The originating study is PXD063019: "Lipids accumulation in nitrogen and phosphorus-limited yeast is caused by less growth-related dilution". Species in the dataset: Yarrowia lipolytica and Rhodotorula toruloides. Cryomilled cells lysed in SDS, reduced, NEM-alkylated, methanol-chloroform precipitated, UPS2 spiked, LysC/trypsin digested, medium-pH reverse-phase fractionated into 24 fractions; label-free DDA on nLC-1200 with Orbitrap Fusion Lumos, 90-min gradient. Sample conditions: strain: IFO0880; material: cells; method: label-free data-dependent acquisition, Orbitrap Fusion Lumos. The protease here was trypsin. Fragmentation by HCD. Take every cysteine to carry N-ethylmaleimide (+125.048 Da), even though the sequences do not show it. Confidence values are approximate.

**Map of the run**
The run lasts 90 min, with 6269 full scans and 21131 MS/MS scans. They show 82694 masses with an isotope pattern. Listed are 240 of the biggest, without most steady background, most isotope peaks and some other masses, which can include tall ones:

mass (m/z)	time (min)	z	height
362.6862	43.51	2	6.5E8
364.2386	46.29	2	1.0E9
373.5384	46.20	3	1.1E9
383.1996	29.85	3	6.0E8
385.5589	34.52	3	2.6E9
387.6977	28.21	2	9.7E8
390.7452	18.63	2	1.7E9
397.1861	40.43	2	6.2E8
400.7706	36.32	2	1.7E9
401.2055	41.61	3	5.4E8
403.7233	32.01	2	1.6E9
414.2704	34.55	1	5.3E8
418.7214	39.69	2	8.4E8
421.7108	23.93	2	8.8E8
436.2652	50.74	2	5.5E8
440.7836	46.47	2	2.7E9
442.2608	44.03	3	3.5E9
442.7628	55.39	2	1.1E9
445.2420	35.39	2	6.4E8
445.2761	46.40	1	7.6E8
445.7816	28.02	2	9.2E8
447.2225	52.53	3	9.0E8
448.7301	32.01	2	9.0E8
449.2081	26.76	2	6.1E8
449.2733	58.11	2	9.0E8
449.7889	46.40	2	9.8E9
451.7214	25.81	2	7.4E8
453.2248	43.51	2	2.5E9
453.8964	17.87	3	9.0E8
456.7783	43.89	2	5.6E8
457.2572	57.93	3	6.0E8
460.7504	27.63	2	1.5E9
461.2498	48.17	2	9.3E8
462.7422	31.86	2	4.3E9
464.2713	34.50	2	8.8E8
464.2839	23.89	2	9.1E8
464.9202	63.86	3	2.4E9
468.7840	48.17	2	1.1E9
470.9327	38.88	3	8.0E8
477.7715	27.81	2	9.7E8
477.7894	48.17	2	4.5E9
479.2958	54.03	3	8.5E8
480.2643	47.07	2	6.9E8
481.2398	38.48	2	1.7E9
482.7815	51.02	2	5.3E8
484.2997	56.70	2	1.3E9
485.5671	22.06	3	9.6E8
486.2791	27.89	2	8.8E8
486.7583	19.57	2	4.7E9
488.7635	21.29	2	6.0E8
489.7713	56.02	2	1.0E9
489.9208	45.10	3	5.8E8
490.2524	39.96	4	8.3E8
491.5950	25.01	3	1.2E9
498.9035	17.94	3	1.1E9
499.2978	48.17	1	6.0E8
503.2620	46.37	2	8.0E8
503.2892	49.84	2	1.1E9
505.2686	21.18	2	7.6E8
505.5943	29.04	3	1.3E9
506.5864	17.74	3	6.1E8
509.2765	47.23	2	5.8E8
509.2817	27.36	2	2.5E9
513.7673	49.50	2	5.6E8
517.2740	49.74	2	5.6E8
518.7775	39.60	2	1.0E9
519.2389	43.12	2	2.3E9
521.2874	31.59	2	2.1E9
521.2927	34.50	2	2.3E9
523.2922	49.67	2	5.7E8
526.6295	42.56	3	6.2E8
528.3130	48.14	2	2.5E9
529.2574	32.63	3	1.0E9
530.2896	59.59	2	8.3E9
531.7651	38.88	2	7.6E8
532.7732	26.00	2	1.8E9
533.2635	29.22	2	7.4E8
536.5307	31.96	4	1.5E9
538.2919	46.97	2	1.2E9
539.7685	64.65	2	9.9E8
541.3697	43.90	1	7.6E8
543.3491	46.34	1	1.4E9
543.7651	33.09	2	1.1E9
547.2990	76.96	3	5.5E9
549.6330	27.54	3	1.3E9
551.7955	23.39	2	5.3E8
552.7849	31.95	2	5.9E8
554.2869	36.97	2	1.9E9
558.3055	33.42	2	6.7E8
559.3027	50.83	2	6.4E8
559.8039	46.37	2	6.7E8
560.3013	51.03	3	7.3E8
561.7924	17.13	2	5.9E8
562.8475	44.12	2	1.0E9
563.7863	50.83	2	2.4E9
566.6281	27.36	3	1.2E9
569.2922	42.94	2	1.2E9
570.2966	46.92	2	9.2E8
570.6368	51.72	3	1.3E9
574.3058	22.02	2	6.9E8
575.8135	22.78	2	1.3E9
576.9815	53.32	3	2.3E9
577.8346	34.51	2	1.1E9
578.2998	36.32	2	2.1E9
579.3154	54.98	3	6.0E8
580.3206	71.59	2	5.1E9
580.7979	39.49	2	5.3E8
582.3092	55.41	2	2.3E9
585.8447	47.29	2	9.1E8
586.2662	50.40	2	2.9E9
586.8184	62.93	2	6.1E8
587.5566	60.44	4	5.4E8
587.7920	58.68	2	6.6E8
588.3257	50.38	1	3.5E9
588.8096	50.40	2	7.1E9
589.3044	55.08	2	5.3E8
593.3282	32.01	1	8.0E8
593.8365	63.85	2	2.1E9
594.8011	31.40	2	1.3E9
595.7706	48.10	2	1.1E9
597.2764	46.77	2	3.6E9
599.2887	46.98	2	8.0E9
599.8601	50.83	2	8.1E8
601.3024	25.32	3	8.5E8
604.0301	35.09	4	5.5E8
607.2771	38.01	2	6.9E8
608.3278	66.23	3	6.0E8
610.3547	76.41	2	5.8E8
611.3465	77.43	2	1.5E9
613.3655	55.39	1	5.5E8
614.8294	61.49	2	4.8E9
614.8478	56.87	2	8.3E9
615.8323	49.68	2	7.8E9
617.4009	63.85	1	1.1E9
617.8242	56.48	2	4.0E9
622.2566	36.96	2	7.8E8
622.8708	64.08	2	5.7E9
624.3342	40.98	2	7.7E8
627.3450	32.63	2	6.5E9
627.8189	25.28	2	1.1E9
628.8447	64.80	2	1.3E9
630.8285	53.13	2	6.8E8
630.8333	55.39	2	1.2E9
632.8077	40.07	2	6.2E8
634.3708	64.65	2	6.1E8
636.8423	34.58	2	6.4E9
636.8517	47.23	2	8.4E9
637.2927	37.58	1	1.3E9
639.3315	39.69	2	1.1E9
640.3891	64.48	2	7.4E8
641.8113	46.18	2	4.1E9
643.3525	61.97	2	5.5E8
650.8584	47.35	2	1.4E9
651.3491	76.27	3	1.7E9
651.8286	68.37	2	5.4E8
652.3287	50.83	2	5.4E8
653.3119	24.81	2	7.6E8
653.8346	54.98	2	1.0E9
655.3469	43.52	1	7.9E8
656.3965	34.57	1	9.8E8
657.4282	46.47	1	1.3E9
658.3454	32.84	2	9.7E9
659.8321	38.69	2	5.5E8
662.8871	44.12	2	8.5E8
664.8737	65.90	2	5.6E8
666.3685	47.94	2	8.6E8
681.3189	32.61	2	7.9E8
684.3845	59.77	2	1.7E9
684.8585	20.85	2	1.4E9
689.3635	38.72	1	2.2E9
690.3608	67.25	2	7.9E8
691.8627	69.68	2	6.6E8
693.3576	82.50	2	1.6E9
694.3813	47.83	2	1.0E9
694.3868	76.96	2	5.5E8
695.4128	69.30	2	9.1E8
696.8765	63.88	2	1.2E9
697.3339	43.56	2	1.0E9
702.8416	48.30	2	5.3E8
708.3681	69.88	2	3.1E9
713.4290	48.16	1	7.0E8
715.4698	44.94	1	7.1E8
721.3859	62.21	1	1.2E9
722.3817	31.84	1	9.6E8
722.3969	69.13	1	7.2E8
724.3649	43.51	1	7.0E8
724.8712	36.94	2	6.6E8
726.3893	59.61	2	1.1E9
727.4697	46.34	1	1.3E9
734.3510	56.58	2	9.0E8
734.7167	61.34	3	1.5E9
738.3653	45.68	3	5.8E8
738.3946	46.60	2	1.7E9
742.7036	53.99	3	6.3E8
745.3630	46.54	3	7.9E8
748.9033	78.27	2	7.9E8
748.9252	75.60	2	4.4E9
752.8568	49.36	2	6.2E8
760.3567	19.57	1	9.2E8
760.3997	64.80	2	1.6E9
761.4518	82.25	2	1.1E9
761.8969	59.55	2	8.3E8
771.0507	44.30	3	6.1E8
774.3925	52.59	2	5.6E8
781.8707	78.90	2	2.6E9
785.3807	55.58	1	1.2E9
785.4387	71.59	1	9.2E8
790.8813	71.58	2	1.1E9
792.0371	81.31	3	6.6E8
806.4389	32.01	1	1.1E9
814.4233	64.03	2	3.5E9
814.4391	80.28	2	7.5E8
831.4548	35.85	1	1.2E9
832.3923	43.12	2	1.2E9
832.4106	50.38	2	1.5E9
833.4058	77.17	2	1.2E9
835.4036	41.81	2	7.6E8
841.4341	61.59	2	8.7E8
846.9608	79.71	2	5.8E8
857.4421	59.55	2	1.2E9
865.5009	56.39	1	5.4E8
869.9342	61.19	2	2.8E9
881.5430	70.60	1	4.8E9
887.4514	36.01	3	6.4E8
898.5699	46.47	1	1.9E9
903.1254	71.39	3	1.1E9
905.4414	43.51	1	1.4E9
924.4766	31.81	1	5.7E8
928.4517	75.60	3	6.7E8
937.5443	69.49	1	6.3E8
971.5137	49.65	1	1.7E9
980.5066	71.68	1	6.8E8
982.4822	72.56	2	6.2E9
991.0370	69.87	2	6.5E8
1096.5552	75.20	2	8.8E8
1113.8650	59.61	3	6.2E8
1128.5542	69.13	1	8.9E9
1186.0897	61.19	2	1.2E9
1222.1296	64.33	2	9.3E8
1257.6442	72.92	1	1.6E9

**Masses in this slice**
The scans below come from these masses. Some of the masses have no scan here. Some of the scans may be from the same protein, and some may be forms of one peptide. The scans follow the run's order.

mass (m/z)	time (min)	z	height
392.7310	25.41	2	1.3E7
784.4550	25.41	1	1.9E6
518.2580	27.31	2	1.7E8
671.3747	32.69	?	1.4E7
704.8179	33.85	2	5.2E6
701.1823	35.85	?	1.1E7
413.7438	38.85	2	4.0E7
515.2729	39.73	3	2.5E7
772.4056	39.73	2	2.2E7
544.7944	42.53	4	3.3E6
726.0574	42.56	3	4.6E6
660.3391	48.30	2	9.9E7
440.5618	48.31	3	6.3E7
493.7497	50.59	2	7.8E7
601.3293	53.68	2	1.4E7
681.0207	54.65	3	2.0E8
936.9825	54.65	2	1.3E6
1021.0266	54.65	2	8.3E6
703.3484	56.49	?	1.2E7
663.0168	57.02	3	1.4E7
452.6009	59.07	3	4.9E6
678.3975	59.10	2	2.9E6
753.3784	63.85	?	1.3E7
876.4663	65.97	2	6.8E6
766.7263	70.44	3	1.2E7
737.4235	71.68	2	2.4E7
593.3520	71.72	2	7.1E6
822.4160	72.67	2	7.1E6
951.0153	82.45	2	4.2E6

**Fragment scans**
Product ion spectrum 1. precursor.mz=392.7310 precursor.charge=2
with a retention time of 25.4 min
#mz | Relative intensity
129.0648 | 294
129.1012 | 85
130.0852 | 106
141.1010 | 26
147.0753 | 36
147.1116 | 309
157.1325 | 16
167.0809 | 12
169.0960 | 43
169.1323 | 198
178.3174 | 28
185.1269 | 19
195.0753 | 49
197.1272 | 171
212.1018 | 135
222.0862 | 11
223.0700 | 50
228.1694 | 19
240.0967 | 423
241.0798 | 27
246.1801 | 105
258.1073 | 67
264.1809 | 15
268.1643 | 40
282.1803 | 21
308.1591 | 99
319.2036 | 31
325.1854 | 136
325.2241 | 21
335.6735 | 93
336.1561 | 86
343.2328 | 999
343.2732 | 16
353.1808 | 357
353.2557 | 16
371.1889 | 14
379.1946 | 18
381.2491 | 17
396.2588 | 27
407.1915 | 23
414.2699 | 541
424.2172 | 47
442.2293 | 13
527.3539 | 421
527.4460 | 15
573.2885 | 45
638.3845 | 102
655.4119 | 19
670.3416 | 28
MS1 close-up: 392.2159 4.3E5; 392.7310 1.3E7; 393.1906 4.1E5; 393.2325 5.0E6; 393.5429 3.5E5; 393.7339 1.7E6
Peptide: EQLAPVK, probability 0.99
Interpreted peaks:
ion	m/z
y1-H2O	129.1012
y1-NH3	130.0852
int(AP-CO)	141.1010
y1	147.1116
int(LA-CO)	157.1325
int(AP)	169.0960
int(PV-CO)	169.1323
int(LA)	185.1269
int(PV)	197.1272
y2-H2O	228.1694
b2-H2O	240.0967
b2-NH3	241.0798
y2	246.1801
b2	258.1073
y5++	264.1809
int(APV)	268.1643
int(LAP)	282.1803
y3-H2O	325.2241
y3	343.2328
b3-H2O	353.1808
b3	371.1889
int(LAPV)	381.2491
y4-H2O	396.2588
y4	414.2699
b4-H2O	424.2172
b4	442.2293
y5	527.3539
y6-NH3	638.3845
y6	655.4119

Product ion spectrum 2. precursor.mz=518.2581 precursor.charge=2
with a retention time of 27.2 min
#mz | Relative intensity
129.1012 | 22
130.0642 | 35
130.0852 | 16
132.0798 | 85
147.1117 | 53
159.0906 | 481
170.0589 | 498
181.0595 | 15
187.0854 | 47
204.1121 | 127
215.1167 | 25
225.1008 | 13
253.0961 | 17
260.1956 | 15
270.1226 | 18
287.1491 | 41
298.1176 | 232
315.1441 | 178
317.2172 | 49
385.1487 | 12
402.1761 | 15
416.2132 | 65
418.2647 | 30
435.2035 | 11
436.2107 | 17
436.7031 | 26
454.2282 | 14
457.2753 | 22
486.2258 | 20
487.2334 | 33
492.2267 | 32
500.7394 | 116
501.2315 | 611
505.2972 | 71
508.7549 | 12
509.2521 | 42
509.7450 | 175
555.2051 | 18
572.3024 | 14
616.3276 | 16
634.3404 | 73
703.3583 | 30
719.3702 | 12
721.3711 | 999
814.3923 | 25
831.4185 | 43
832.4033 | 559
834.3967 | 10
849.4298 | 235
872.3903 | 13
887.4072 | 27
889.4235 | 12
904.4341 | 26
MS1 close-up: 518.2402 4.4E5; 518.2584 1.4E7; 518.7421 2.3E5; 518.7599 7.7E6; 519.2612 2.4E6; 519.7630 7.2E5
Peptide: WQSESTGLK, probability 0.99
Interpreted peaks:
ion	m/z
y1-H2O	129.1012
y1-NH3	130.0852
y1	147.1117
immonium W	159.0906
y2	260.1956
a2	287.1491
b2-NH3	298.1176
b2	315.1441
y3	317.2172
b3-NH3	385.1487
b3	402.1761
y8-H2O++	416.2132
y4	418.2647
y5	505.2972
prec-H2O++	509.2521
prec-NH3++	509.7450
y6-H2O	616.3276
y6	634.3404
y7-H2O	703.3583
y7	721.3711
y8-H2O	831.4185
y8-NH3	832.4033
y8	849.4298

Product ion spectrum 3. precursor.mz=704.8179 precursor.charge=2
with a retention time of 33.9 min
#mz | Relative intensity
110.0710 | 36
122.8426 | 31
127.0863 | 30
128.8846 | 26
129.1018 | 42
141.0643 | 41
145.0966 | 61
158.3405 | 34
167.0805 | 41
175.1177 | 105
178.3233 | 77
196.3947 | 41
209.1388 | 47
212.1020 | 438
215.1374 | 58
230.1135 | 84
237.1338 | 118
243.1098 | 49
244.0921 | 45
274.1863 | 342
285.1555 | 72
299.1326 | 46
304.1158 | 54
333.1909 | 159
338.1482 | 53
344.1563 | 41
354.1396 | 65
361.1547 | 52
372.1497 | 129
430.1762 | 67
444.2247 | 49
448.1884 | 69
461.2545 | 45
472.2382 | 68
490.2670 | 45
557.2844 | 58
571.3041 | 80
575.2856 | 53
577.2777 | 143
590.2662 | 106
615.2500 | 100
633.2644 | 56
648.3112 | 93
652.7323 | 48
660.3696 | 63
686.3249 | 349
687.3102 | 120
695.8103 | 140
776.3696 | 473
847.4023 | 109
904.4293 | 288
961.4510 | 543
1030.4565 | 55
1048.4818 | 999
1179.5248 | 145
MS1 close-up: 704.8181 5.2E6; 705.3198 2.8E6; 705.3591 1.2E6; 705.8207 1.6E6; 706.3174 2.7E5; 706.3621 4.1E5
Peptide: GTAMSGGAAGAGMDVR, probability 0.99
Interpreted peaks:
ion	m/z
b2-H2O	141.0643
y1	175.1177
b3-H2O	212.1020
b3	230.1135
y2	274.1863
b4	361.1547
b5-H2O	430.1762
b5	448.1884
y5	577.2777
y13++	590.2662
b8-H2O	615.2500
b8	633.2644
y6	648.3112
prec-H2O++	695.8103
y8	776.3696
y9	847.4023
y10	904.4293
y11	961.4510
y12	1048.4818
y13	1179.5248

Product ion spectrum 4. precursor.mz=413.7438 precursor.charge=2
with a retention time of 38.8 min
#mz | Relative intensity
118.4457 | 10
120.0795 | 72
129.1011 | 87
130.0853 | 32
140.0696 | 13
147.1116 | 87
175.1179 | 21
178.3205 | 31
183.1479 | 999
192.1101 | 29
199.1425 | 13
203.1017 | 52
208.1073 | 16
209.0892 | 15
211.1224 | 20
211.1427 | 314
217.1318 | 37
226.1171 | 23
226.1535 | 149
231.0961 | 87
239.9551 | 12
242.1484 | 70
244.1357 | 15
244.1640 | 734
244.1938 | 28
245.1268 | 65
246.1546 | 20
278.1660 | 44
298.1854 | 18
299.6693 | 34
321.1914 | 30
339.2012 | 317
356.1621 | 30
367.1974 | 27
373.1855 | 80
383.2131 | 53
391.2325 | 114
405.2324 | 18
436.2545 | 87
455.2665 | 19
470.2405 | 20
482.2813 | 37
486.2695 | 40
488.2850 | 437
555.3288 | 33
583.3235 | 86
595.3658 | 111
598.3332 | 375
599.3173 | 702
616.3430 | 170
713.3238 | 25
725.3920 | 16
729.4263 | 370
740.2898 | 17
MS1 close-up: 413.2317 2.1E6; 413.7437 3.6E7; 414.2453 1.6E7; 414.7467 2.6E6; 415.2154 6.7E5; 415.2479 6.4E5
Peptide: PIQPFPK, probability 0.99
Interpreted peaks:
ion	m/z
immonium F	120.0795
y1-H2O	129.1011
y1-NH3	130.0853
y1	147.1116
a2	183.1479
b2	211.1427
int(PF-CO)	217.1318
int(QP)	226.1171
y2-H2O	226.1535
int(IQ)	242.1484
y2	244.1640
int(PF)	245.1268
b3-H2O	321.1914
b3	339.2012
int(QPF)	373.1855
y3	391.2325
prec-NH3++	405.2324
b4	436.2545
int(QPFP)	470.2405
int(IQPF)	486.2695
y4	488.2850
a5	555.3288
b5	583.3235
y5-NH3	599.3173
y5	616.3430
y6	729.4263

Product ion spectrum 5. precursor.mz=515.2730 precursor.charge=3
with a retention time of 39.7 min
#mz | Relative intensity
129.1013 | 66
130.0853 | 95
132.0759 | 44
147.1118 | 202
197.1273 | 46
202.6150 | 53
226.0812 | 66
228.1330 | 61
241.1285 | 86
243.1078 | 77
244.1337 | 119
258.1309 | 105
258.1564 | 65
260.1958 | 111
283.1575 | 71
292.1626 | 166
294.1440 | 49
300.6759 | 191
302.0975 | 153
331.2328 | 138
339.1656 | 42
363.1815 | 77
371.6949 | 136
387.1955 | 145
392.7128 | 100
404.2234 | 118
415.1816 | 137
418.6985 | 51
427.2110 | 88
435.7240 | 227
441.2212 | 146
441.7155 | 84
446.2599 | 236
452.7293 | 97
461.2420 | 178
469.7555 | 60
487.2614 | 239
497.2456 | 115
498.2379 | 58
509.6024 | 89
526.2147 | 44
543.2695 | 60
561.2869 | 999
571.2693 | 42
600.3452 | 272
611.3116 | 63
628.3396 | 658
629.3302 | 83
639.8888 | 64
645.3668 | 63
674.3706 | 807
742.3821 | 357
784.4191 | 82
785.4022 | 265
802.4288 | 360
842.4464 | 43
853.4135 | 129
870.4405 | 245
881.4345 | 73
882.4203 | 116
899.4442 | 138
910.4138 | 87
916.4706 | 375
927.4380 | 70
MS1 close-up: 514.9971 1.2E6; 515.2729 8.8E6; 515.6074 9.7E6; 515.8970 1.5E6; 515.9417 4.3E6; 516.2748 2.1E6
Peptide: TREQINQLDDAIK, probability 0.99
Interpreted peaks:
ion	m/z
y1-H2O	129.1013
y1-NH3	130.0853
y1	147.1118
int(IN)	228.1330
b2-NH3	241.1285
int(NQ)	243.1078
b4++	258.1309
b2	258.1564
y2	260.1958
int(DDA)	302.0975
y3	331.2328
b6-NH3++	363.1815
b6++	371.6949
b3	387.1955
y7-H2O++	392.7128
int(LDDA)	415.1816
b7-NH3++	427.2110
b7++	435.7240
y4	446.2599
b4-H2O	497.2456
prec-NH3+++	509.6024
y5	561.2869
a5	600.3452
b5-NH3	611.3116
b5	628.3396
y6	674.3706
b6	742.3821
y7-H2O	784.4191
y7-NH3	785.4022
y7	802.4288
a7	842.4464
b7-NH3	853.4135
b7	870.4405
y8-NH3	899.4442
y8	916.4706

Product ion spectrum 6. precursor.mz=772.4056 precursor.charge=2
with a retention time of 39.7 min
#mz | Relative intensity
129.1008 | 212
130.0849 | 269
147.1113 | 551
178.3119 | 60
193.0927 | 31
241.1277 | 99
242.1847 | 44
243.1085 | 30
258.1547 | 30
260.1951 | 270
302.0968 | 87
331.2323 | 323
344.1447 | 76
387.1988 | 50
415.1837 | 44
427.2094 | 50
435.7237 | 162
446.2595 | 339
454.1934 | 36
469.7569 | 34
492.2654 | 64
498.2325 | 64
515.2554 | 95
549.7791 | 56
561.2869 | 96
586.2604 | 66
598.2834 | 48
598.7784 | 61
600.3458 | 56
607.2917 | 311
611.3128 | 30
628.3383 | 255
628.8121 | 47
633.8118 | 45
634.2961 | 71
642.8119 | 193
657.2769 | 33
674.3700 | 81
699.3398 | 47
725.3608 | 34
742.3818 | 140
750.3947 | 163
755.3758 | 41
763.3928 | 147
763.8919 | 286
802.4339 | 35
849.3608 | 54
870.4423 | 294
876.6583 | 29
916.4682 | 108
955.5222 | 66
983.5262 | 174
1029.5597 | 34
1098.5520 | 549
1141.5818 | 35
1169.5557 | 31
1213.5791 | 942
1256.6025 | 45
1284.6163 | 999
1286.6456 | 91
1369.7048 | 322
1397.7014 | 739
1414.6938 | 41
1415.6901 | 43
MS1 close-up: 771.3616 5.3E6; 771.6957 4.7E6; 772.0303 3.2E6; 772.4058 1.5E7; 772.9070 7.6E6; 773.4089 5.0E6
Same neutral mass as scan 5, at another charge and at about the same time. Shared peaks include that scan's y1, y2, y3, y4, y5, y6, y7 and y8.
Peptide: TREQINQLDDAIK, probability 0.99
Interpreted peaks:
ion	m/z
y1-H2O	129.1008
y1-NH3	130.0849
y1	147.1113
b2-NH3	241.1277
y2-H2O	242.1847
int(NQ)	243.1085
b2	258.1547
y2	260.1951
int(DDA)	302.0968
y3	331.2323
int(LDD)	344.1447
b3	387.1988
int(LDDA)	415.1837
b7-NH3++	427.2094
b7++	435.7237
y4	446.2595
b8++	492.2654
b4-NH3	498.2325
b4	515.2554
b9++	549.7791
y5	561.2869
b10-H2O++	598.2834
b10-NH3++	598.7784
a5	600.3458
b10++	607.2917
b5-NH3	611.3128
b5	628.3383
b11-H2O++	633.8118
b11-NH3++	634.2961
b11++	642.8119
y6	674.3700
b6-NH3	725.3608
b6	742.3818
prec-H2O++	763.3928
prec-NH3++	763.8919
y7	802.4339
b7	870.4423
y8	916.4682
b8	983.5262
y9	1029.5597
b9	1098.5520
b10	1213.5791
b11	1284.6163
y11	1286.6456
a12	1369.7048
b12	1397.7014

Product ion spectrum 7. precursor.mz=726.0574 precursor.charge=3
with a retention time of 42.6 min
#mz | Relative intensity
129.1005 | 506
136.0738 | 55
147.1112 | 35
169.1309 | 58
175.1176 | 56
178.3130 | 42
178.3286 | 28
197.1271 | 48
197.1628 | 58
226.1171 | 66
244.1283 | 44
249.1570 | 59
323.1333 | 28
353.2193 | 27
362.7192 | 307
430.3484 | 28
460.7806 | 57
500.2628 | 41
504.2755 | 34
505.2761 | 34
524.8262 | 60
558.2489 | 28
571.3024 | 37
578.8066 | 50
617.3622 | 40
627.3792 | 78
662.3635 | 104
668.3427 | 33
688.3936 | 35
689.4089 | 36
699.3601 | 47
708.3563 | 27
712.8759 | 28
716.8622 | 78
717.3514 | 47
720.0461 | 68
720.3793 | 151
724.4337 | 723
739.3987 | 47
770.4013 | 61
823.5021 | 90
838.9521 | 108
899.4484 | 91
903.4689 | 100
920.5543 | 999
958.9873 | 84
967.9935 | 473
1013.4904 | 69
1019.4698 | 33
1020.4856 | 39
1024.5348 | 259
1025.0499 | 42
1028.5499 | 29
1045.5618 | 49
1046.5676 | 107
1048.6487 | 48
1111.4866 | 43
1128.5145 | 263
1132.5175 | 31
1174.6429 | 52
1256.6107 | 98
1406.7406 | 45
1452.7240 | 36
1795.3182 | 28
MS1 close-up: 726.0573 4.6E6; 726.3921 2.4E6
Peptide: KIEEAQAENDKPVPPEIIR, probability 0.99
Interpreted peaks:
ion	m/z
y1	175.1176
int(PV)	197.1271
int(DK)	244.1283
b3-H2O	353.2193
y6++	362.7192
y8++	460.7806
b4	500.2628
y9++	524.8262
b5	571.3024
y5	627.3792
b6	699.3601
prec-H2O+++	720.0461
prec-NH3+++	720.3793
y6	724.4337
y13++	739.3987
b7	770.4013
y7	823.5021
y15++	838.9521
b8	899.4484
y16++	903.4689
y8	920.5543
y17-H2O++	958.9873
y17++	967.9935
b9	1013.4904
y18++	1024.5348
y9	1048.6487
b10-NH3	1111.4866
b10	1128.5145
b11	1256.6107
y12	1406.7406
b13	1452.7240

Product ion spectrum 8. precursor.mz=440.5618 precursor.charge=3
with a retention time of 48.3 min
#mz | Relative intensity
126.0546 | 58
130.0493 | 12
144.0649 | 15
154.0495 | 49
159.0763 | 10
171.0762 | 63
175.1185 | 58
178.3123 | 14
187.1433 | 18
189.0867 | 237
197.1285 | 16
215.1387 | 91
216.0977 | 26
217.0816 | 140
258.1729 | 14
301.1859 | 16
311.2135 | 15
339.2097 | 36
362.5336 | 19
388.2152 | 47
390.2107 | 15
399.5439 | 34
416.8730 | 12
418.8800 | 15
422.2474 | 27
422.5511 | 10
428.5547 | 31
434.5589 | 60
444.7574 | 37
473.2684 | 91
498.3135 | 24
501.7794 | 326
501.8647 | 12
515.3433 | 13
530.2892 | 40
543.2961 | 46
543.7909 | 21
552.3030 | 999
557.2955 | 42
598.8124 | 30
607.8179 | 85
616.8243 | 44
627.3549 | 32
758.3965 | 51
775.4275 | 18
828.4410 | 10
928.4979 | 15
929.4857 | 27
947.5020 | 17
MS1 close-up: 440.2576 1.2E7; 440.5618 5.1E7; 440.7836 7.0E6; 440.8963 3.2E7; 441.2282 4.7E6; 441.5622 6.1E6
Peptide: SETGGLMEALRR, probability 0.99
Interpreted peaks:
ion	m/z
int(TG)	159.0763
y1	175.1185
a2	189.0867
int(TGG)	216.0977
b2	217.0816
y4++	258.1729
y6++	388.2152
prec-H2O+++	434.5589
y7++	444.7574
y8++	473.2684
y4-NH3	498.3135
y9++	501.7794
y4	515.3433
y10-H2O++	543.2961
y10-NH3++	543.7909
y10++	552.3030
y11-H2O++	607.8179
y11++	616.8243
y5-NH3	627.3549
y6-NH3	758.3965
y6	775.4275
y8-NH3	928.4979

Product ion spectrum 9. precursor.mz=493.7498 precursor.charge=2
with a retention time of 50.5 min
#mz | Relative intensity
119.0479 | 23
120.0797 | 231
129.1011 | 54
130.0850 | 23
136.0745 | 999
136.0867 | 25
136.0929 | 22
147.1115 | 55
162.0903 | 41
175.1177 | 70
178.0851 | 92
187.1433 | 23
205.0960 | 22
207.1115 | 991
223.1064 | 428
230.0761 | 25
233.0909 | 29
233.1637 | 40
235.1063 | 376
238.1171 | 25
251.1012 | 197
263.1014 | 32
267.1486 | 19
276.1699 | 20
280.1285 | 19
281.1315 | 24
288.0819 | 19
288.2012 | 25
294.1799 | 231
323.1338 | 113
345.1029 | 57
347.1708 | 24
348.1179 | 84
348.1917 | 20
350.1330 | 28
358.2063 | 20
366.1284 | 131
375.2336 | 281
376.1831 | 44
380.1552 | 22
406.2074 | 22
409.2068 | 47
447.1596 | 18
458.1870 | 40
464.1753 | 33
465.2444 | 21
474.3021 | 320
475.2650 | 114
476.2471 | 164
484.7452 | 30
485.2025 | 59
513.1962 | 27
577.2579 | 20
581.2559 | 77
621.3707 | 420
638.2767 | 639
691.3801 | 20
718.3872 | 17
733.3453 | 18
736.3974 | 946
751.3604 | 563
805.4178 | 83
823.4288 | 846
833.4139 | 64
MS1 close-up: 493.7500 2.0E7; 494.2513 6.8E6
Peptide: YSDFVSLR, probability 0.99
Interpreted peaks:
ion	m/z
immonium F	120.0797
immonium Y	136.0745
y1	175.1177
a2	223.1064
b2-H2O	233.0909
int(DF-CO)	235.1063
b2	251.1012
int(DF)	263.1014
y2	288.2012
b3-H2O	348.1179
int(SDF)	350.1330
y3-NH3	358.2063
b3	366.1284
y3	375.2336
y4	474.3021
prec-H2O++	484.7452
a4	485.2025
b4	513.1962
y5	621.3707
y6-H2O	718.3872
y6	736.3974
y7-H2O	805.4178
y7	823.4288

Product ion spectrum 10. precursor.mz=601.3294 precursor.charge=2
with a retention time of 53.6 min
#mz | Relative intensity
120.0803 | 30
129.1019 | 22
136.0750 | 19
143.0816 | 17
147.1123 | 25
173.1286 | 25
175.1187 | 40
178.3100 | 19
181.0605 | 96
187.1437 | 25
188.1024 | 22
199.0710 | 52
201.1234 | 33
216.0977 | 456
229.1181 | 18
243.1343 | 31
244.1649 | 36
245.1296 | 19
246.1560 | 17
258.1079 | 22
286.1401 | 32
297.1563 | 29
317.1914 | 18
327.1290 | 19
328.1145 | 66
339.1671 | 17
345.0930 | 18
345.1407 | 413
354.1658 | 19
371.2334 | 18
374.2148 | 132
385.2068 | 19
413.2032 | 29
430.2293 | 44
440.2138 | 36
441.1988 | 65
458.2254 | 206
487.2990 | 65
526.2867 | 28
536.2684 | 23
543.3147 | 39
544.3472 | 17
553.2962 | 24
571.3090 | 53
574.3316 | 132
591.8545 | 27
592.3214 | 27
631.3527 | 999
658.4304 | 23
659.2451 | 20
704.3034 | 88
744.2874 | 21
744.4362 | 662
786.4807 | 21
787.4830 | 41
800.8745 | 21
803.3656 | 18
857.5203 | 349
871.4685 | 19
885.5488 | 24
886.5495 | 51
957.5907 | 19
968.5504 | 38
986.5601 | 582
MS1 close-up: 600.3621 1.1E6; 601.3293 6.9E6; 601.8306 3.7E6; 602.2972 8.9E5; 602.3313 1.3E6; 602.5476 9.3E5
Peptide: SQELLGSLGAAR, probability 0.99
Interpreted peaks:
ion	m/z
int(AA)	143.0816
int(SL-CO)	173.1286
y1	175.1187
a2	188.1024
b2-NH3	199.0710
int(SL)	201.1234
b2	216.0977
int(EL)	243.1343
y2	246.1560
int(QE)	258.1079
y3	317.1914
b3-H2O	327.1290
b3-NH3	328.1145
b3	345.1407
y4	374.2148
a4	430.2293
b4-H2O	440.2138
b4-NH3	441.1988
b4	458.2254
y5	487.2990
a5	543.3147
b5-H2O	553.2962
b5	571.3090
y6	574.3316
prec-H2O++	592.3214
y7	631.3527
y8	744.4362
y9	857.5203
y10-H2O	968.5504
y10	986.5601

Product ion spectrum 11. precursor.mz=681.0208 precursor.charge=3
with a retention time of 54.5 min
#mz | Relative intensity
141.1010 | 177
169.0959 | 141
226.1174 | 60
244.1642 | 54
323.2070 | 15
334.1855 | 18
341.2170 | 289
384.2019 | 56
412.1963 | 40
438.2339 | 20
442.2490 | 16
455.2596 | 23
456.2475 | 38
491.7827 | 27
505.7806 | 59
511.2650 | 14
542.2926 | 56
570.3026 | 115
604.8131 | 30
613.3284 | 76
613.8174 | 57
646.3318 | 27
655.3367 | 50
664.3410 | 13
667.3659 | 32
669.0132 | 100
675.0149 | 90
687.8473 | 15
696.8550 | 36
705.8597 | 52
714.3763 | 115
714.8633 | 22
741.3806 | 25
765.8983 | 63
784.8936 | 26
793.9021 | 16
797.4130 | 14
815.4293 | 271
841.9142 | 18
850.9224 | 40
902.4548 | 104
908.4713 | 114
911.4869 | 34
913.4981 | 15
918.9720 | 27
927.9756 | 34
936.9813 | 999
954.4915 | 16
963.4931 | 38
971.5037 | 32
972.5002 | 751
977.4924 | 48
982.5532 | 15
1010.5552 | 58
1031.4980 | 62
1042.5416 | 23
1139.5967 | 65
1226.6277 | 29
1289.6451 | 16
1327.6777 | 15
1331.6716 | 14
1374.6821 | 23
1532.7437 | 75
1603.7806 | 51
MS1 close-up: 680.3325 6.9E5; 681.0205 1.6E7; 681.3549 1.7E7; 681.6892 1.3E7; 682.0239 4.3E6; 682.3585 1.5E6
Peptide: PAGWVRPFVESTTASNPPK, probability 0.99
Interpreted peaks:
ion	m/z
a2	141.1010
b2	169.0959
b3	226.1174
y2	244.1642
y3-H2O	323.2070
b6++	334.1855
y3	341.2170
a4	384.2019
b4	412.1963
y4-NH3	438.2339
y4	455.2596
b8++	456.2475
b9++	505.7806
b5	511.2650
y5	542.2926
b10++	570.3026
b11-H2O++	604.8131
y6	613.3284
b11++	613.8174
b12-H2O++	655.3367
b12++	664.3410
b6	667.3659
prec-H2O+++	675.0149
y13++	687.8473
b13-H2O++	705.8597
y7	714.3763
b13++	714.8633
b14-H2O++	741.3806
y14++	765.8983
b15-H2O++	784.8936
b15++	793.9021
y8-H2O	797.4130
y8	815.4293
b16-H2O++	841.9142
b16++	850.9224
y9	902.4548
y16++	908.4713
b8	911.4869
y17-H2O++	927.9756
y17++	936.9813
y18-H2O++	963.4931
y18++	972.5002
a9	982.5532
b9	1010.5552
y10	1031.4980
b10	1139.5967
b11	1226.6277
b12	1327.6777
y13	1374.6821

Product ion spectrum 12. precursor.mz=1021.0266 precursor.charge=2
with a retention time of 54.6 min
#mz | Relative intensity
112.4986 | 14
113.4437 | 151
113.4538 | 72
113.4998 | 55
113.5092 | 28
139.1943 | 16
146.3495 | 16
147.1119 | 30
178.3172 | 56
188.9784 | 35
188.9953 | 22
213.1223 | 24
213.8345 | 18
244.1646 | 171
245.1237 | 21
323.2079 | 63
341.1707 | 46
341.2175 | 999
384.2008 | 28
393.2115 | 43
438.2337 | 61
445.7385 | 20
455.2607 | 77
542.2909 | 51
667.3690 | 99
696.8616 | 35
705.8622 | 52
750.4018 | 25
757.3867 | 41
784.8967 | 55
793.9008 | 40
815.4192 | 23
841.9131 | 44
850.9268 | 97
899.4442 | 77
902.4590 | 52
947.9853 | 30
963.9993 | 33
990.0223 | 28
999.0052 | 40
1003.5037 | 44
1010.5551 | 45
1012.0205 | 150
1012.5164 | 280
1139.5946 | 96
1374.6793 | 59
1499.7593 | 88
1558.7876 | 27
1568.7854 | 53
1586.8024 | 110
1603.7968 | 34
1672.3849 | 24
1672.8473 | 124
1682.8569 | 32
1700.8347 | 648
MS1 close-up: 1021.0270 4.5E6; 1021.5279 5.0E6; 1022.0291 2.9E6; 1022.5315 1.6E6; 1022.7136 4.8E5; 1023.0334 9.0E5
Same neutral mass as scan 11, in a different charge state and at about the same time. The peaks in common include that scan's b16++, y2, y3, y4, y5, y8, y9 and y13.
Peptide: PAGWVRPFVESTTASNPPK, probability 0.99
Interpreted peaks:
ion	m/z
y1	147.1119
y2	244.1646
y3-H2O	323.2079
y3	341.2175
y4-NH3	438.2337
y4	455.2607
y5	542.2909
b6	667.3690
b13-H2O++	705.8622
y14-NH3++	757.3867
b15-H2O++	784.8967
b15++	793.9008
y8	815.4192
b16-H2O++	841.9131
b16++	850.9268
b17++	899.4442
y9	902.4590
b18++	947.9853
y18-NH3++	963.9993
b9	1010.5551
prec-H2O++	1012.0205
prec-NH3++	1012.5164
b10	1139.5946
y13	1374.6793
b14	1499.7593
a15	1558.7876
b15-H2O	1568.7854
b15	1586.8024
a16	1672.8473
b16	1700.8347

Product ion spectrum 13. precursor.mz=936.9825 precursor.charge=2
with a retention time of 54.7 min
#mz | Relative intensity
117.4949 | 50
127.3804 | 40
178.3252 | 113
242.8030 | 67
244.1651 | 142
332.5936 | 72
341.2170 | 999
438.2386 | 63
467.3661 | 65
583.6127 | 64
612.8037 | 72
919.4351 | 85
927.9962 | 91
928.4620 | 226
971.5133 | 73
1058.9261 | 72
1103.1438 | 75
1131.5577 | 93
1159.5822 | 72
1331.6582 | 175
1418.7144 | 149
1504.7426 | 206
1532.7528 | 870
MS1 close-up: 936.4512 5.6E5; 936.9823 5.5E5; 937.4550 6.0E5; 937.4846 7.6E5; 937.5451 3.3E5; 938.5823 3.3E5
Compared with scan 12, this peptide measures about 168.09 Da lighter. The two peak together, so the shorter may have broken off the longer in the ion source. Shared peaks include scan 12's y2 and y3. Moved by the same mass: scan 12's b10 to 971.5133 (b8 here), b14 to 1331.6582 (b12 here), b15 to 1418.7144 (b13 here), b16 to 1532.7528 (b14 here).
Peptide: GWVRPFVESTTASNPPK, probability 0.90
Interpreted peaks:
ion	m/z
y2	244.1651
y3	341.2170
y4-NH3	438.2386
prec-H2O++	927.9962
prec-NH3++	928.4620
b8	971.5133
b10	1159.5822
b12	1331.6582
b13	1418.7144
a14	1504.7426
b14	1532.7528

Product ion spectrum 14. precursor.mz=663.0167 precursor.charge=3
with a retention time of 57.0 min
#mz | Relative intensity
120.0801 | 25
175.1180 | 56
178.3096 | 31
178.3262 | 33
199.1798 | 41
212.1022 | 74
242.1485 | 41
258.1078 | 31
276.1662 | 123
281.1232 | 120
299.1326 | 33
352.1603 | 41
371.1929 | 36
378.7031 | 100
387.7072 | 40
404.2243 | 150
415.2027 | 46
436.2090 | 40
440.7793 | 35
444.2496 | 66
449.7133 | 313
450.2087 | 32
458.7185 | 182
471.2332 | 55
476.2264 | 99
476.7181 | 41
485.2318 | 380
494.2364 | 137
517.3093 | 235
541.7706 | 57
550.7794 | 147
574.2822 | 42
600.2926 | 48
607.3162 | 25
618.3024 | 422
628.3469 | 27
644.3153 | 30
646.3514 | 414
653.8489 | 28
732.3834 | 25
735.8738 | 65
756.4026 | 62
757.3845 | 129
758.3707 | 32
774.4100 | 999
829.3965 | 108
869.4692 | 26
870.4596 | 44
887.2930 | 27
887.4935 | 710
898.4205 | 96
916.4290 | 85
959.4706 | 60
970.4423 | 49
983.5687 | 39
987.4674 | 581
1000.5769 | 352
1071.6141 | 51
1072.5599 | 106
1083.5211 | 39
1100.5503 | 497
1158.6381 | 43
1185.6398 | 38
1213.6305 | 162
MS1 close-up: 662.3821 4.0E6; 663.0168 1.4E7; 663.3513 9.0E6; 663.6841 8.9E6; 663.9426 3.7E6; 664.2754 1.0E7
Peptide: RQMTTPNSALIQELQTR, probability 0.99
Interpreted peaks:
ion	m/z
y1	175.1180
int(PN)	212.1022
int(IQ)	242.1485
int(QE)	258.1078
y2	276.1662
int(PNS-H2O)	281.1232
int(PNS)	299.1326
int(IQE)	371.1929
y6-H2O++	378.7031
y6++	387.7072
y3	404.2243
b7++	415.2027
y7++	444.2496
b8-H2O++	449.7133
b8-NH3++	450.2087
b8++	458.7185
b9-H2O++	485.2318
b9++	494.2364
y4	517.3093
b10-H2O++	541.7706
b10++	550.7794
b5-H2O	600.2926
b11++	607.3162
b5	618.3024
y5	646.3514
b13++	735.8738
y6-H2O	756.4026
y6-NH3	757.3845
y6	774.4100
b7	829.3965
y7-NH3	870.4596
y7	887.4935
b8-H2O	898.4205
b8	916.4290
a9	959.4706
b9-NH3	970.4423
b9	987.4674
y8	1000.5769
y9	1071.6141
a10	1072.5599
b10-NH3	1083.5211
b10	1100.5503
y10	1158.6381
a11	1185.6398
b11	1213.6305

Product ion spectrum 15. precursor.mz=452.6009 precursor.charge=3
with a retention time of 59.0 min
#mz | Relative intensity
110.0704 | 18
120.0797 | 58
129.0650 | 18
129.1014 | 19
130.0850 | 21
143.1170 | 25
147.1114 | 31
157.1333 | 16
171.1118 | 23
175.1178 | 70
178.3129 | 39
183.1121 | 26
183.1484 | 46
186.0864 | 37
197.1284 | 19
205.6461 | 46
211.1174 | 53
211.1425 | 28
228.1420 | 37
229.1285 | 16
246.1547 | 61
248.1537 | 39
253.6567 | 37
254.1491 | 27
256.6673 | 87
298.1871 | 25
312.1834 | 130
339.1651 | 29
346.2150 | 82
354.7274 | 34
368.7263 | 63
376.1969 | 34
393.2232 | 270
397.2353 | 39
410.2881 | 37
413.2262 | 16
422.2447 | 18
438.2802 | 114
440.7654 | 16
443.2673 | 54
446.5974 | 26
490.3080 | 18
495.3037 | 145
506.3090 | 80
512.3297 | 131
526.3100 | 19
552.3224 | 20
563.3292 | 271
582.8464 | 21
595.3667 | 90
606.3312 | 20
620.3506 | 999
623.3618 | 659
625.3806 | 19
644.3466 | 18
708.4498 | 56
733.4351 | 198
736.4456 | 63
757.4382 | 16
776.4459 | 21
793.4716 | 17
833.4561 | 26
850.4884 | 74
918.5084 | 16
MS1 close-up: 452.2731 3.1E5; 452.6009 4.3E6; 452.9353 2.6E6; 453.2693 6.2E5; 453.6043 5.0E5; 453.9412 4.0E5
Peptide: ARPIGQLGGLFAR, probability 0.99
Interpreted peaks:
ion	m/z
immonium F	120.0797
int(IG-CO)	143.1170
int(IG)	171.1118
y1	175.1178
int(PI-CO)	183.1484
int(GQ)	186.0864
b2-NH3	211.1174
int(PI)	211.1425
b2	228.1420
y2-NH3	229.1285
y2	246.1547
b5++	248.1537
y4++	253.6567
b6++	312.1834
b7++	368.7263
y3-NH3	376.1969
y3	393.2232
b8++	397.2353
a4	410.2881
b4	438.2802
prec-H2O+++	446.5974
b5	495.3037
y4	506.3090
y5	563.3292
a6	595.3667
b6-NH3	606.3312
y6	620.3506
b6	623.3618
a7	708.4498
y7	733.4351
b7	736.4456
b8-NH3	776.4459
b8	793.4716
b9-NH3	833.4561
b9	850.4884
y9	918.5084

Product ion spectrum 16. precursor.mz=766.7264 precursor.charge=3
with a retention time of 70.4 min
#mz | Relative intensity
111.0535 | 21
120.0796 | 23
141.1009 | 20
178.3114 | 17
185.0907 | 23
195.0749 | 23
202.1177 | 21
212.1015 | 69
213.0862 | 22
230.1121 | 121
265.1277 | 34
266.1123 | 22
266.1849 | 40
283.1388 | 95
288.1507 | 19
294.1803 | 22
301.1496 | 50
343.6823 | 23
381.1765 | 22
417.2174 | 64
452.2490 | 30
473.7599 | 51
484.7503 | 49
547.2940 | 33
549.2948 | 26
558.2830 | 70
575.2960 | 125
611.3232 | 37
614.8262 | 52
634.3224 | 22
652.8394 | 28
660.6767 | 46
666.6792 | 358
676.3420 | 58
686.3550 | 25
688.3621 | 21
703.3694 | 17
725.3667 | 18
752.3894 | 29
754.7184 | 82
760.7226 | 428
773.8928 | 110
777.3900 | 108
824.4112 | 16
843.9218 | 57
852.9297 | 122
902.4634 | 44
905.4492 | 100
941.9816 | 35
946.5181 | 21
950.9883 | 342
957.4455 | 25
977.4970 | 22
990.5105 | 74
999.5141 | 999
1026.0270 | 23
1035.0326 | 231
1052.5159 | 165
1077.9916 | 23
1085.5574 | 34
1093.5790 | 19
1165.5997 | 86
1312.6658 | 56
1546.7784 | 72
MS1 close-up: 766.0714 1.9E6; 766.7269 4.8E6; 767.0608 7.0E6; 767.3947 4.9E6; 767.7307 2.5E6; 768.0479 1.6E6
Peptide: QTAPPVGTPHFLFQTTPMATR, probability 0.99
Interpreted peaks:
ion	m/z
immonium F	120.0796
a2	202.1177
b2-H2O	212.1015
b2-NH3	213.0862
b2	230.1121
b3-H2O	283.1388
y5++	288.1507
int(PPV)	294.1803
b3	301.1496
b4-NH3	381.1765
int(PPVGT)	452.2490
b10-H2O++	484.7503
b11-H2O++	558.2830
y5	575.2960
b12-H2O++	614.8262
b7-NH3	634.3224
y18+++	666.6792
y6	676.3420
b13-H2O++	688.3621
y12++	725.3667
b8	752.3894
prec-H2O+++	760.7226
y13++	773.8928
y7	777.3900
y14++	824.4112
y15-H2O++	843.9218
y15++	852.9297
y16++	902.4634
y8	905.4492
y17-H2O++	941.9816
y17++	950.9883
y18-H2O++	990.5105
y18++	999.5141
y19-H2O++	1026.0270
y19++	1035.0326
y9	1052.5159
y20++	1085.5574
y10	1165.5997
y11	1312.6658
y13	1546.7784

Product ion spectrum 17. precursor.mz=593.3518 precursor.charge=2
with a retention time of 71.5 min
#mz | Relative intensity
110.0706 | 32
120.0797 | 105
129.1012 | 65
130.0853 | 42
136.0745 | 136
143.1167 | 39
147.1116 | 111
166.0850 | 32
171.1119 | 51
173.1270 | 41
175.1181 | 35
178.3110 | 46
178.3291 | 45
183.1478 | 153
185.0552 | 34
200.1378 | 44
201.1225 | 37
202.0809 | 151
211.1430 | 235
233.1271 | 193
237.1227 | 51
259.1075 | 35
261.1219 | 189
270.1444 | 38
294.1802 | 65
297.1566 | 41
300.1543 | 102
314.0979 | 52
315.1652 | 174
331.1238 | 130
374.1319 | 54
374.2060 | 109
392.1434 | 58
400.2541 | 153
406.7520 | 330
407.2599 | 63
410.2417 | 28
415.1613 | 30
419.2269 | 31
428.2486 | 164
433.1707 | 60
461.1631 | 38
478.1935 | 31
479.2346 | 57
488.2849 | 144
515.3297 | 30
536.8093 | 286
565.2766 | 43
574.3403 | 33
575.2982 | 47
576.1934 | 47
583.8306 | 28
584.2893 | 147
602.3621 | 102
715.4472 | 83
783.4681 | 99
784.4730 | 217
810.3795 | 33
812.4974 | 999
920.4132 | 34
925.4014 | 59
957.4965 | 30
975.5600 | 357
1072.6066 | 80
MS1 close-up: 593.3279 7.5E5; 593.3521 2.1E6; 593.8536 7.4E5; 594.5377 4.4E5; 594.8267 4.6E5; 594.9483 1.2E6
Peptide: IPYPLSVIQR, probability 0.99
Interpreted peaks:
ion	m/z
immonium Y	136.0745
int(LS-CO)	173.1270
y1	175.1181
a2	183.1478
int(LS)	201.1225
b2	211.1430
int(PY-CO)	233.1271
int(PY)	261.1219
b3	374.2060
y7++	406.7520
int(SVIQ)	428.2486
y8++	488.2849
y4	515.3297
y9++	536.8093
y5	602.3621
y6	715.4472
y7	812.4974
y8	975.5600
y9	1072.6066

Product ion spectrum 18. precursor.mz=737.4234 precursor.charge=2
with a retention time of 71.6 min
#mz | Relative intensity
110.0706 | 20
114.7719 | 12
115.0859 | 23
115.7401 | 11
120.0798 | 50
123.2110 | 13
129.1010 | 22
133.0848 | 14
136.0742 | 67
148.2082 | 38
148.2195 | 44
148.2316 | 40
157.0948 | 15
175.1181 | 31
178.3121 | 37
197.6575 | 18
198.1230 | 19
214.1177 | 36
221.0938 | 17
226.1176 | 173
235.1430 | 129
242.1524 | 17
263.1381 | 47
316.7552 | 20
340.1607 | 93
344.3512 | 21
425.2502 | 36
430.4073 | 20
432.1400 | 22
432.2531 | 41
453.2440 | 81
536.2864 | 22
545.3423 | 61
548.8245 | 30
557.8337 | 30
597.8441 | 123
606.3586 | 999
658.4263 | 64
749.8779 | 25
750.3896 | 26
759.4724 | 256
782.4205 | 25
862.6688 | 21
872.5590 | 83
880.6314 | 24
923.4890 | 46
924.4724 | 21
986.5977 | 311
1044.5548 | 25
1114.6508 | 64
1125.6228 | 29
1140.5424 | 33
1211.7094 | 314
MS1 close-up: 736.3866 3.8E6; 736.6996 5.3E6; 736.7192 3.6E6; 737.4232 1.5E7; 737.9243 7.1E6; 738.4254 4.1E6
Peptide: YVPQNITLIVTGR, probability 0.99
Interpreted peaks:
ion	m/z
immonium Y	136.0742
y1	175.1181
int(PQ-CO)	198.1230
int(PQ)	226.1176
a2	235.1430
b2	263.1381
int(PQN)	340.1607
y4	432.2531
int(PQNI)	453.2440
y5	545.3423
y10-H2O++	548.8245
y10++	557.8337
y11-NH3++	597.8441
y11++	606.3586
y6	658.4263
y7	759.4724
y8	872.5590
y9	986.5977
y10	1114.6508
y11	1211.7094

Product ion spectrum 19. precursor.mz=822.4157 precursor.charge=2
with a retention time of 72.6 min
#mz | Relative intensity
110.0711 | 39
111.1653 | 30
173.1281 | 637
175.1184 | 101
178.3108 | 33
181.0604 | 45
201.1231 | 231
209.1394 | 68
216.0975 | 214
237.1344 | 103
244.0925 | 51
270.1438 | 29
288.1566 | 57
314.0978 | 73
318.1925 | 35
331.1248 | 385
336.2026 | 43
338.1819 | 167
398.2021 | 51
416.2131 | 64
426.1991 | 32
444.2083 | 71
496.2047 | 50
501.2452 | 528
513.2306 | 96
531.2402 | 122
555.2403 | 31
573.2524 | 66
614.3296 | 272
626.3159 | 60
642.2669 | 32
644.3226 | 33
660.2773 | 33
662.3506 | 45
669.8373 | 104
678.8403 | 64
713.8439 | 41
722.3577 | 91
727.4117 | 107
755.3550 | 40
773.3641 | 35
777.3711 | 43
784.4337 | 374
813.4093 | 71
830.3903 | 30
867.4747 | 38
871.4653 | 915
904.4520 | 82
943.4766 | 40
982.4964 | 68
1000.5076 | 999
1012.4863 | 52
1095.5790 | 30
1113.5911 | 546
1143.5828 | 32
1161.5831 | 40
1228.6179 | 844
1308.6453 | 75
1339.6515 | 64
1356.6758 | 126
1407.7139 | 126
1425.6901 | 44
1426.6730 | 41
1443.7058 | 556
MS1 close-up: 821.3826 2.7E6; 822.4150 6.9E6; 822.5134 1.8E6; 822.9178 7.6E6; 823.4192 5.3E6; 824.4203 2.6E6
Peptide: SISQDLESGLIYYR, probability 0.99
Interpreted peaks:
ion	m/z
a2	173.1281
y1	175.1184
b2	201.1231
int(SQ)	216.0975
int(QD)	244.0925
b3-H2O	270.1438
b3	288.1566
int(SQD)	331.1248
y2	338.1819
b4-H2O	398.2021
b4	416.2131
int(ISQD)	444.2083
y3	501.2452
b5-H2O	513.2306
b5	531.2402
y4	614.3296
b6-H2O	626.3159
b6	644.3226
y11-H2O++	669.8373
y11++	678.8403
y12-NH3++	713.8439
y12++	722.3577
y5	727.4117
b7-H2O	755.3550
b7	773.3641
y6	784.4337
prec-H2O++	813.4093
y7	871.4653
y8-H2O	982.4964
y8	1000.5076
b10-H2O	1012.4863
y9-H2O	1095.5790
y9	1113.5911
b11	1143.5828
y10	1228.6179
y11-NH3	1339.6515
y11	1356.6758
y12-H2O	1425.6901
y12-NH3	1426.6730
y12	1443.7058

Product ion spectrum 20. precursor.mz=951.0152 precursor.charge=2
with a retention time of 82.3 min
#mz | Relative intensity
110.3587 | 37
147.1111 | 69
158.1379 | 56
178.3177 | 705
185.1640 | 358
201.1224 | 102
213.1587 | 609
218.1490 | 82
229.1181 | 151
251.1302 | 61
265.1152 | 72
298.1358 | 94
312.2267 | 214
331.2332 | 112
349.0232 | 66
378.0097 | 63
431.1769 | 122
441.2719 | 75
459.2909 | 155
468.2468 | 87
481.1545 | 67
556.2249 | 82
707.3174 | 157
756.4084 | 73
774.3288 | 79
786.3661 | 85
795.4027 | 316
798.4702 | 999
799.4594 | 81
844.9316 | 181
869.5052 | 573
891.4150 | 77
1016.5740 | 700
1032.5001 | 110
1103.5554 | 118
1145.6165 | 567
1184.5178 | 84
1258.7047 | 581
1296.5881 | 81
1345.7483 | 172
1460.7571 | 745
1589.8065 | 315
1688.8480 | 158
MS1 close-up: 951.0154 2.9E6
Peptide: LVVEDSLEFAPEIQIAK, probability 0.99
Interpreted peaks:
ion	m/z
y1	147.1111
a2	185.1640
y2-NH3	201.1224
b2	213.1587
y2	218.1490
int(VE)	229.1181
int(APE)	298.1358
b3	312.2267
y3	331.2332
int(VEDS)	431.1769
b4	441.2719
y4	459.2909
int(PEIQ)	468.2468
b7	756.4084
y14++	795.4027
y7	798.4702
y15++	844.9316
y8	869.5052
y9	1016.5740
b10	1103.5554
y10	1145.6165
y11	1258.7047
y13	1460.7571
y14	1589.8065

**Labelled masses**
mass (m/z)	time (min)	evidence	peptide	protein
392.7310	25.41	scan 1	EQLAPVK	BY PROTMAP: gi|472587165|gb|EMS24664.1| zinc metalloprotease [Rhodosporidium toruloides NP11] gi|647394648|emb|CDR35881.1| RHTO0S01e09296g1_1 [Rhodosporidium toruloides] (A0A0K3CA83)
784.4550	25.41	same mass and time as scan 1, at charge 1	EQLAPVK	BY PROTMAP: gi|472587165|gb|EMS24664.1| zinc metalloprotease [Rhodosporidium toruloides NP11] gi|647394648|emb|CDR35881.1| RHTO0S01e09296g1_1 [Rhodosporidium toruloides] (A0A0K3CA83)
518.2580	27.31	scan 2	WQSESTGLK	BY PROTMAP: gi|472587165|gb|EMS24664.1| zinc metalloprotease [Rhodosporidium toruloides NP11] gi|647394648|emb|CDR35881.1| RHTO0S01e09296g1_1 [Rhodosporidium toruloides] (A0A0K3CA83)
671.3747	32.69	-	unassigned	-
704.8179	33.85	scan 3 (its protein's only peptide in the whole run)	GTAMSGGAAGAGMDVR	Magnesium transporter (A0A0K3CAI4) (rests on one peptide)
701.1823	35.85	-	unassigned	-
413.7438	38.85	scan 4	PIQPFPK	BY PROTMAP: gi|472587165|gb|EMS24664.1| zinc metalloprotease [Rhodosporidium toruloides NP11] gi|647394648|emb|CDR35881.1| RHTO0S01e09296g1_1 [Rhodosporidium toruloides] (A0A0K3CA83)
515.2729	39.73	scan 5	TREQINQLDDAIK	PX domain-containing protein (A0A2T0AJP6)
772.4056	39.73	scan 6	TREQINQLDDAIK	PX domain-containing protein (A0A2T0AJP6)
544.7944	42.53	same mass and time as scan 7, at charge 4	KIEEAQAENDKPVPPEIIR	BY PROTMAP: gi|472587165|gb|EMS24664.1| zinc metalloprotease [Rhodosporidium toruloides NP11] gi|647394648|emb|CDR35881.1| RHTO0S01e09296g1_1 [Rhodosporidium toruloides] (A0A0K3CA83)
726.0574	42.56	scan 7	KIEEAQAENDKPVPPEIIR	BY PROTMAP: gi|472587165|gb|EMS24664.1| zinc metalloprotease [Rhodosporidium toruloides NP11] gi|647394648|emb|CDR35881.1| RHTO0S01e09296g1_1 [Rhodosporidium toruloides] (A0A0K3CA83)
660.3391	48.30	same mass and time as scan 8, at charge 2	SETGGLMEALRR	BY PROTMAP: gi|472587165|gb|EMS24664.1| zinc metalloprotease [Rhodosporidium toruloides NP11] gi|647394648|emb|CDR35881.1| RHTO0S01e09296g1_1 [Rhodosporidium toruloides] (A0A0K3CA83)
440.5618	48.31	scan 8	SETGGLMEALRR	BY PROTMAP: gi|472587165|gb|EMS24664.1| zinc metalloprotease [Rhodosporidium toruloides NP11] gi|647394648|emb|CDR35881.1| RHTO0S01e09296g1_1 [Rhodosporidium toruloides] (A0A0K3CA83)
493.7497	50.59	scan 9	YSDFVSLR	PX domain-containing protein (A0A2T0AJP6)
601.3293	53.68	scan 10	SQELLGSLGAAR	HECT-like Ubiquitin-conjugating enzyme (E2)-binding-domain containing protein (A0A2S9ZWU9)
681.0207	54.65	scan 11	PAGWVRPFVESTTASNPPK	BY PROTMAP: gi|472587165|gb|EMS24664.1| zinc metalloprotease [Rhodosporidium toruloides NP11] gi|647394648|emb|CDR35881.1| RHTO0S01e09296g1_1 [Rhodosporidium toruloides] (A0A0K3CA83)
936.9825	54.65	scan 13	GWVRPFVESTTASNPPK	BY PROTMAP: gi|472587165|gb|EMS24664.1| zinc metalloprotease [Rhodosporidium toruloides NP11] gi|647394648|emb|CDR35881.1| RHTO0S01e09296g1_1 [Rhodosporidium toruloides] (A0A0K3CA83)
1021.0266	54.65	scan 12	PAGWVRPFVESTTASNPPK	BY PROTMAP: gi|472587165|gb|EMS24664.1| zinc metalloprotease [Rhodosporidium toruloides NP11] gi|647394648|emb|CDR35881.1| RHTO0S01e09296g1_1 [Rhodosporidium toruloides] (A0A0K3CA83)
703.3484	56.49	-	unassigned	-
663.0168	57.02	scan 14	RQMTTPNSALIQELQTR	HECT-like Ubiquitin-conjugating enzyme (E2)-binding-domain containing protein (A0A2S9ZWU9)
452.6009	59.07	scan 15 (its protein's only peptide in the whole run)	ARPIGQLGGLFAR	DNA polymerase delta subunit 3 (A0A0K3CAE5) (rests on one peptide)
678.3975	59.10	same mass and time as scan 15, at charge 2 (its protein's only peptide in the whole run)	ARPIGQLGGLFAR	DNA polymerase delta subunit 3 (A0A0K3CAE5) (rests on one peptide)
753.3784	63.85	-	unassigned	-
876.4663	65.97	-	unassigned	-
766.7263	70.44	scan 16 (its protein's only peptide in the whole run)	QTAPPVGTPHFLFQTTPMATR	RHTO0S14e01706g1_1 (A0A061BBH1) (rests on one peptide)
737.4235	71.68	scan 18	YVPQNITLIVTGR	BY PROTMAP: gi|472587165|gb|EMS24664.1| zinc metalloprotease [Rhodosporidium toruloides NP11] gi|647394648|emb|CDR35881.1| RHTO0S01e09296g1_1 [Rhodosporidium toruloides] (A0A0K3CA83)
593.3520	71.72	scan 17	IPYPLSVIQR	HECT-like Ubiquitin-conjugating enzyme (E2)-binding-domain containing protein (A0A2S9ZWU9)
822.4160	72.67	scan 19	SISQDLESGLIYYR	BY PROTMAP: gi|472587165|gb|EMS24664.1| zinc metalloprotease [Rhodosporidium toruloides NP11] gi|647394648|emb|CDR35881.1| RHTO0S01e09296g1_1 [Rhodosporidium toruloides] (A0A0K3CA83)
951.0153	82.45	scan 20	LVVEDSLEFAPEIQIAK	BY PROTMAP: gi|472587165|gb|EMS24664.1| zinc metalloprotease [Rhodosporidium toruloides NP11] gi|647394648|emb|CDR35881.1| RHTO0S01e09296g1_1 [Rhodosporidium toruloides] (A0A0K3CA83)

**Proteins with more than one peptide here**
- Scans 1, 2, 4, 7, 8, 11, 12, 13, 18, 19 and 20: 10 peptides of BY PROTMAP: gi|472587165|gb|EMS24664.1| zinc metalloprotease [Rhodosporidium toruloides NP11] gi|647394648|emb|CDR35881.1| RHTO0S01e09296g1_1 [Rhodosporidium toruloides] (FGENESH: predicted gene_2.470, A0A0K3CA83). These scans cover residues 28-53, 204-215, 229-241, 271-289, 521-539, 805-818 and 894-907 of its 1066 residues.
- Scans 5, 6 and 9: 2 peptides of PX domain-containing protein (AAT19DRAFT_9228, A0A2T0AJP6). These scans cover residues 160-167 and 527-539 of its 603 residues.
- Scans 10, 14 and 17: 3 peptides of HECT-like Ubiquitin-conjugating enzyme (E2)-binding-domain containing protein (AAT19DRAFT_11460, A0A2S9ZWU9). These scans cover residues 104-115, 216-232 and 1105-1114 of its 1144 residues.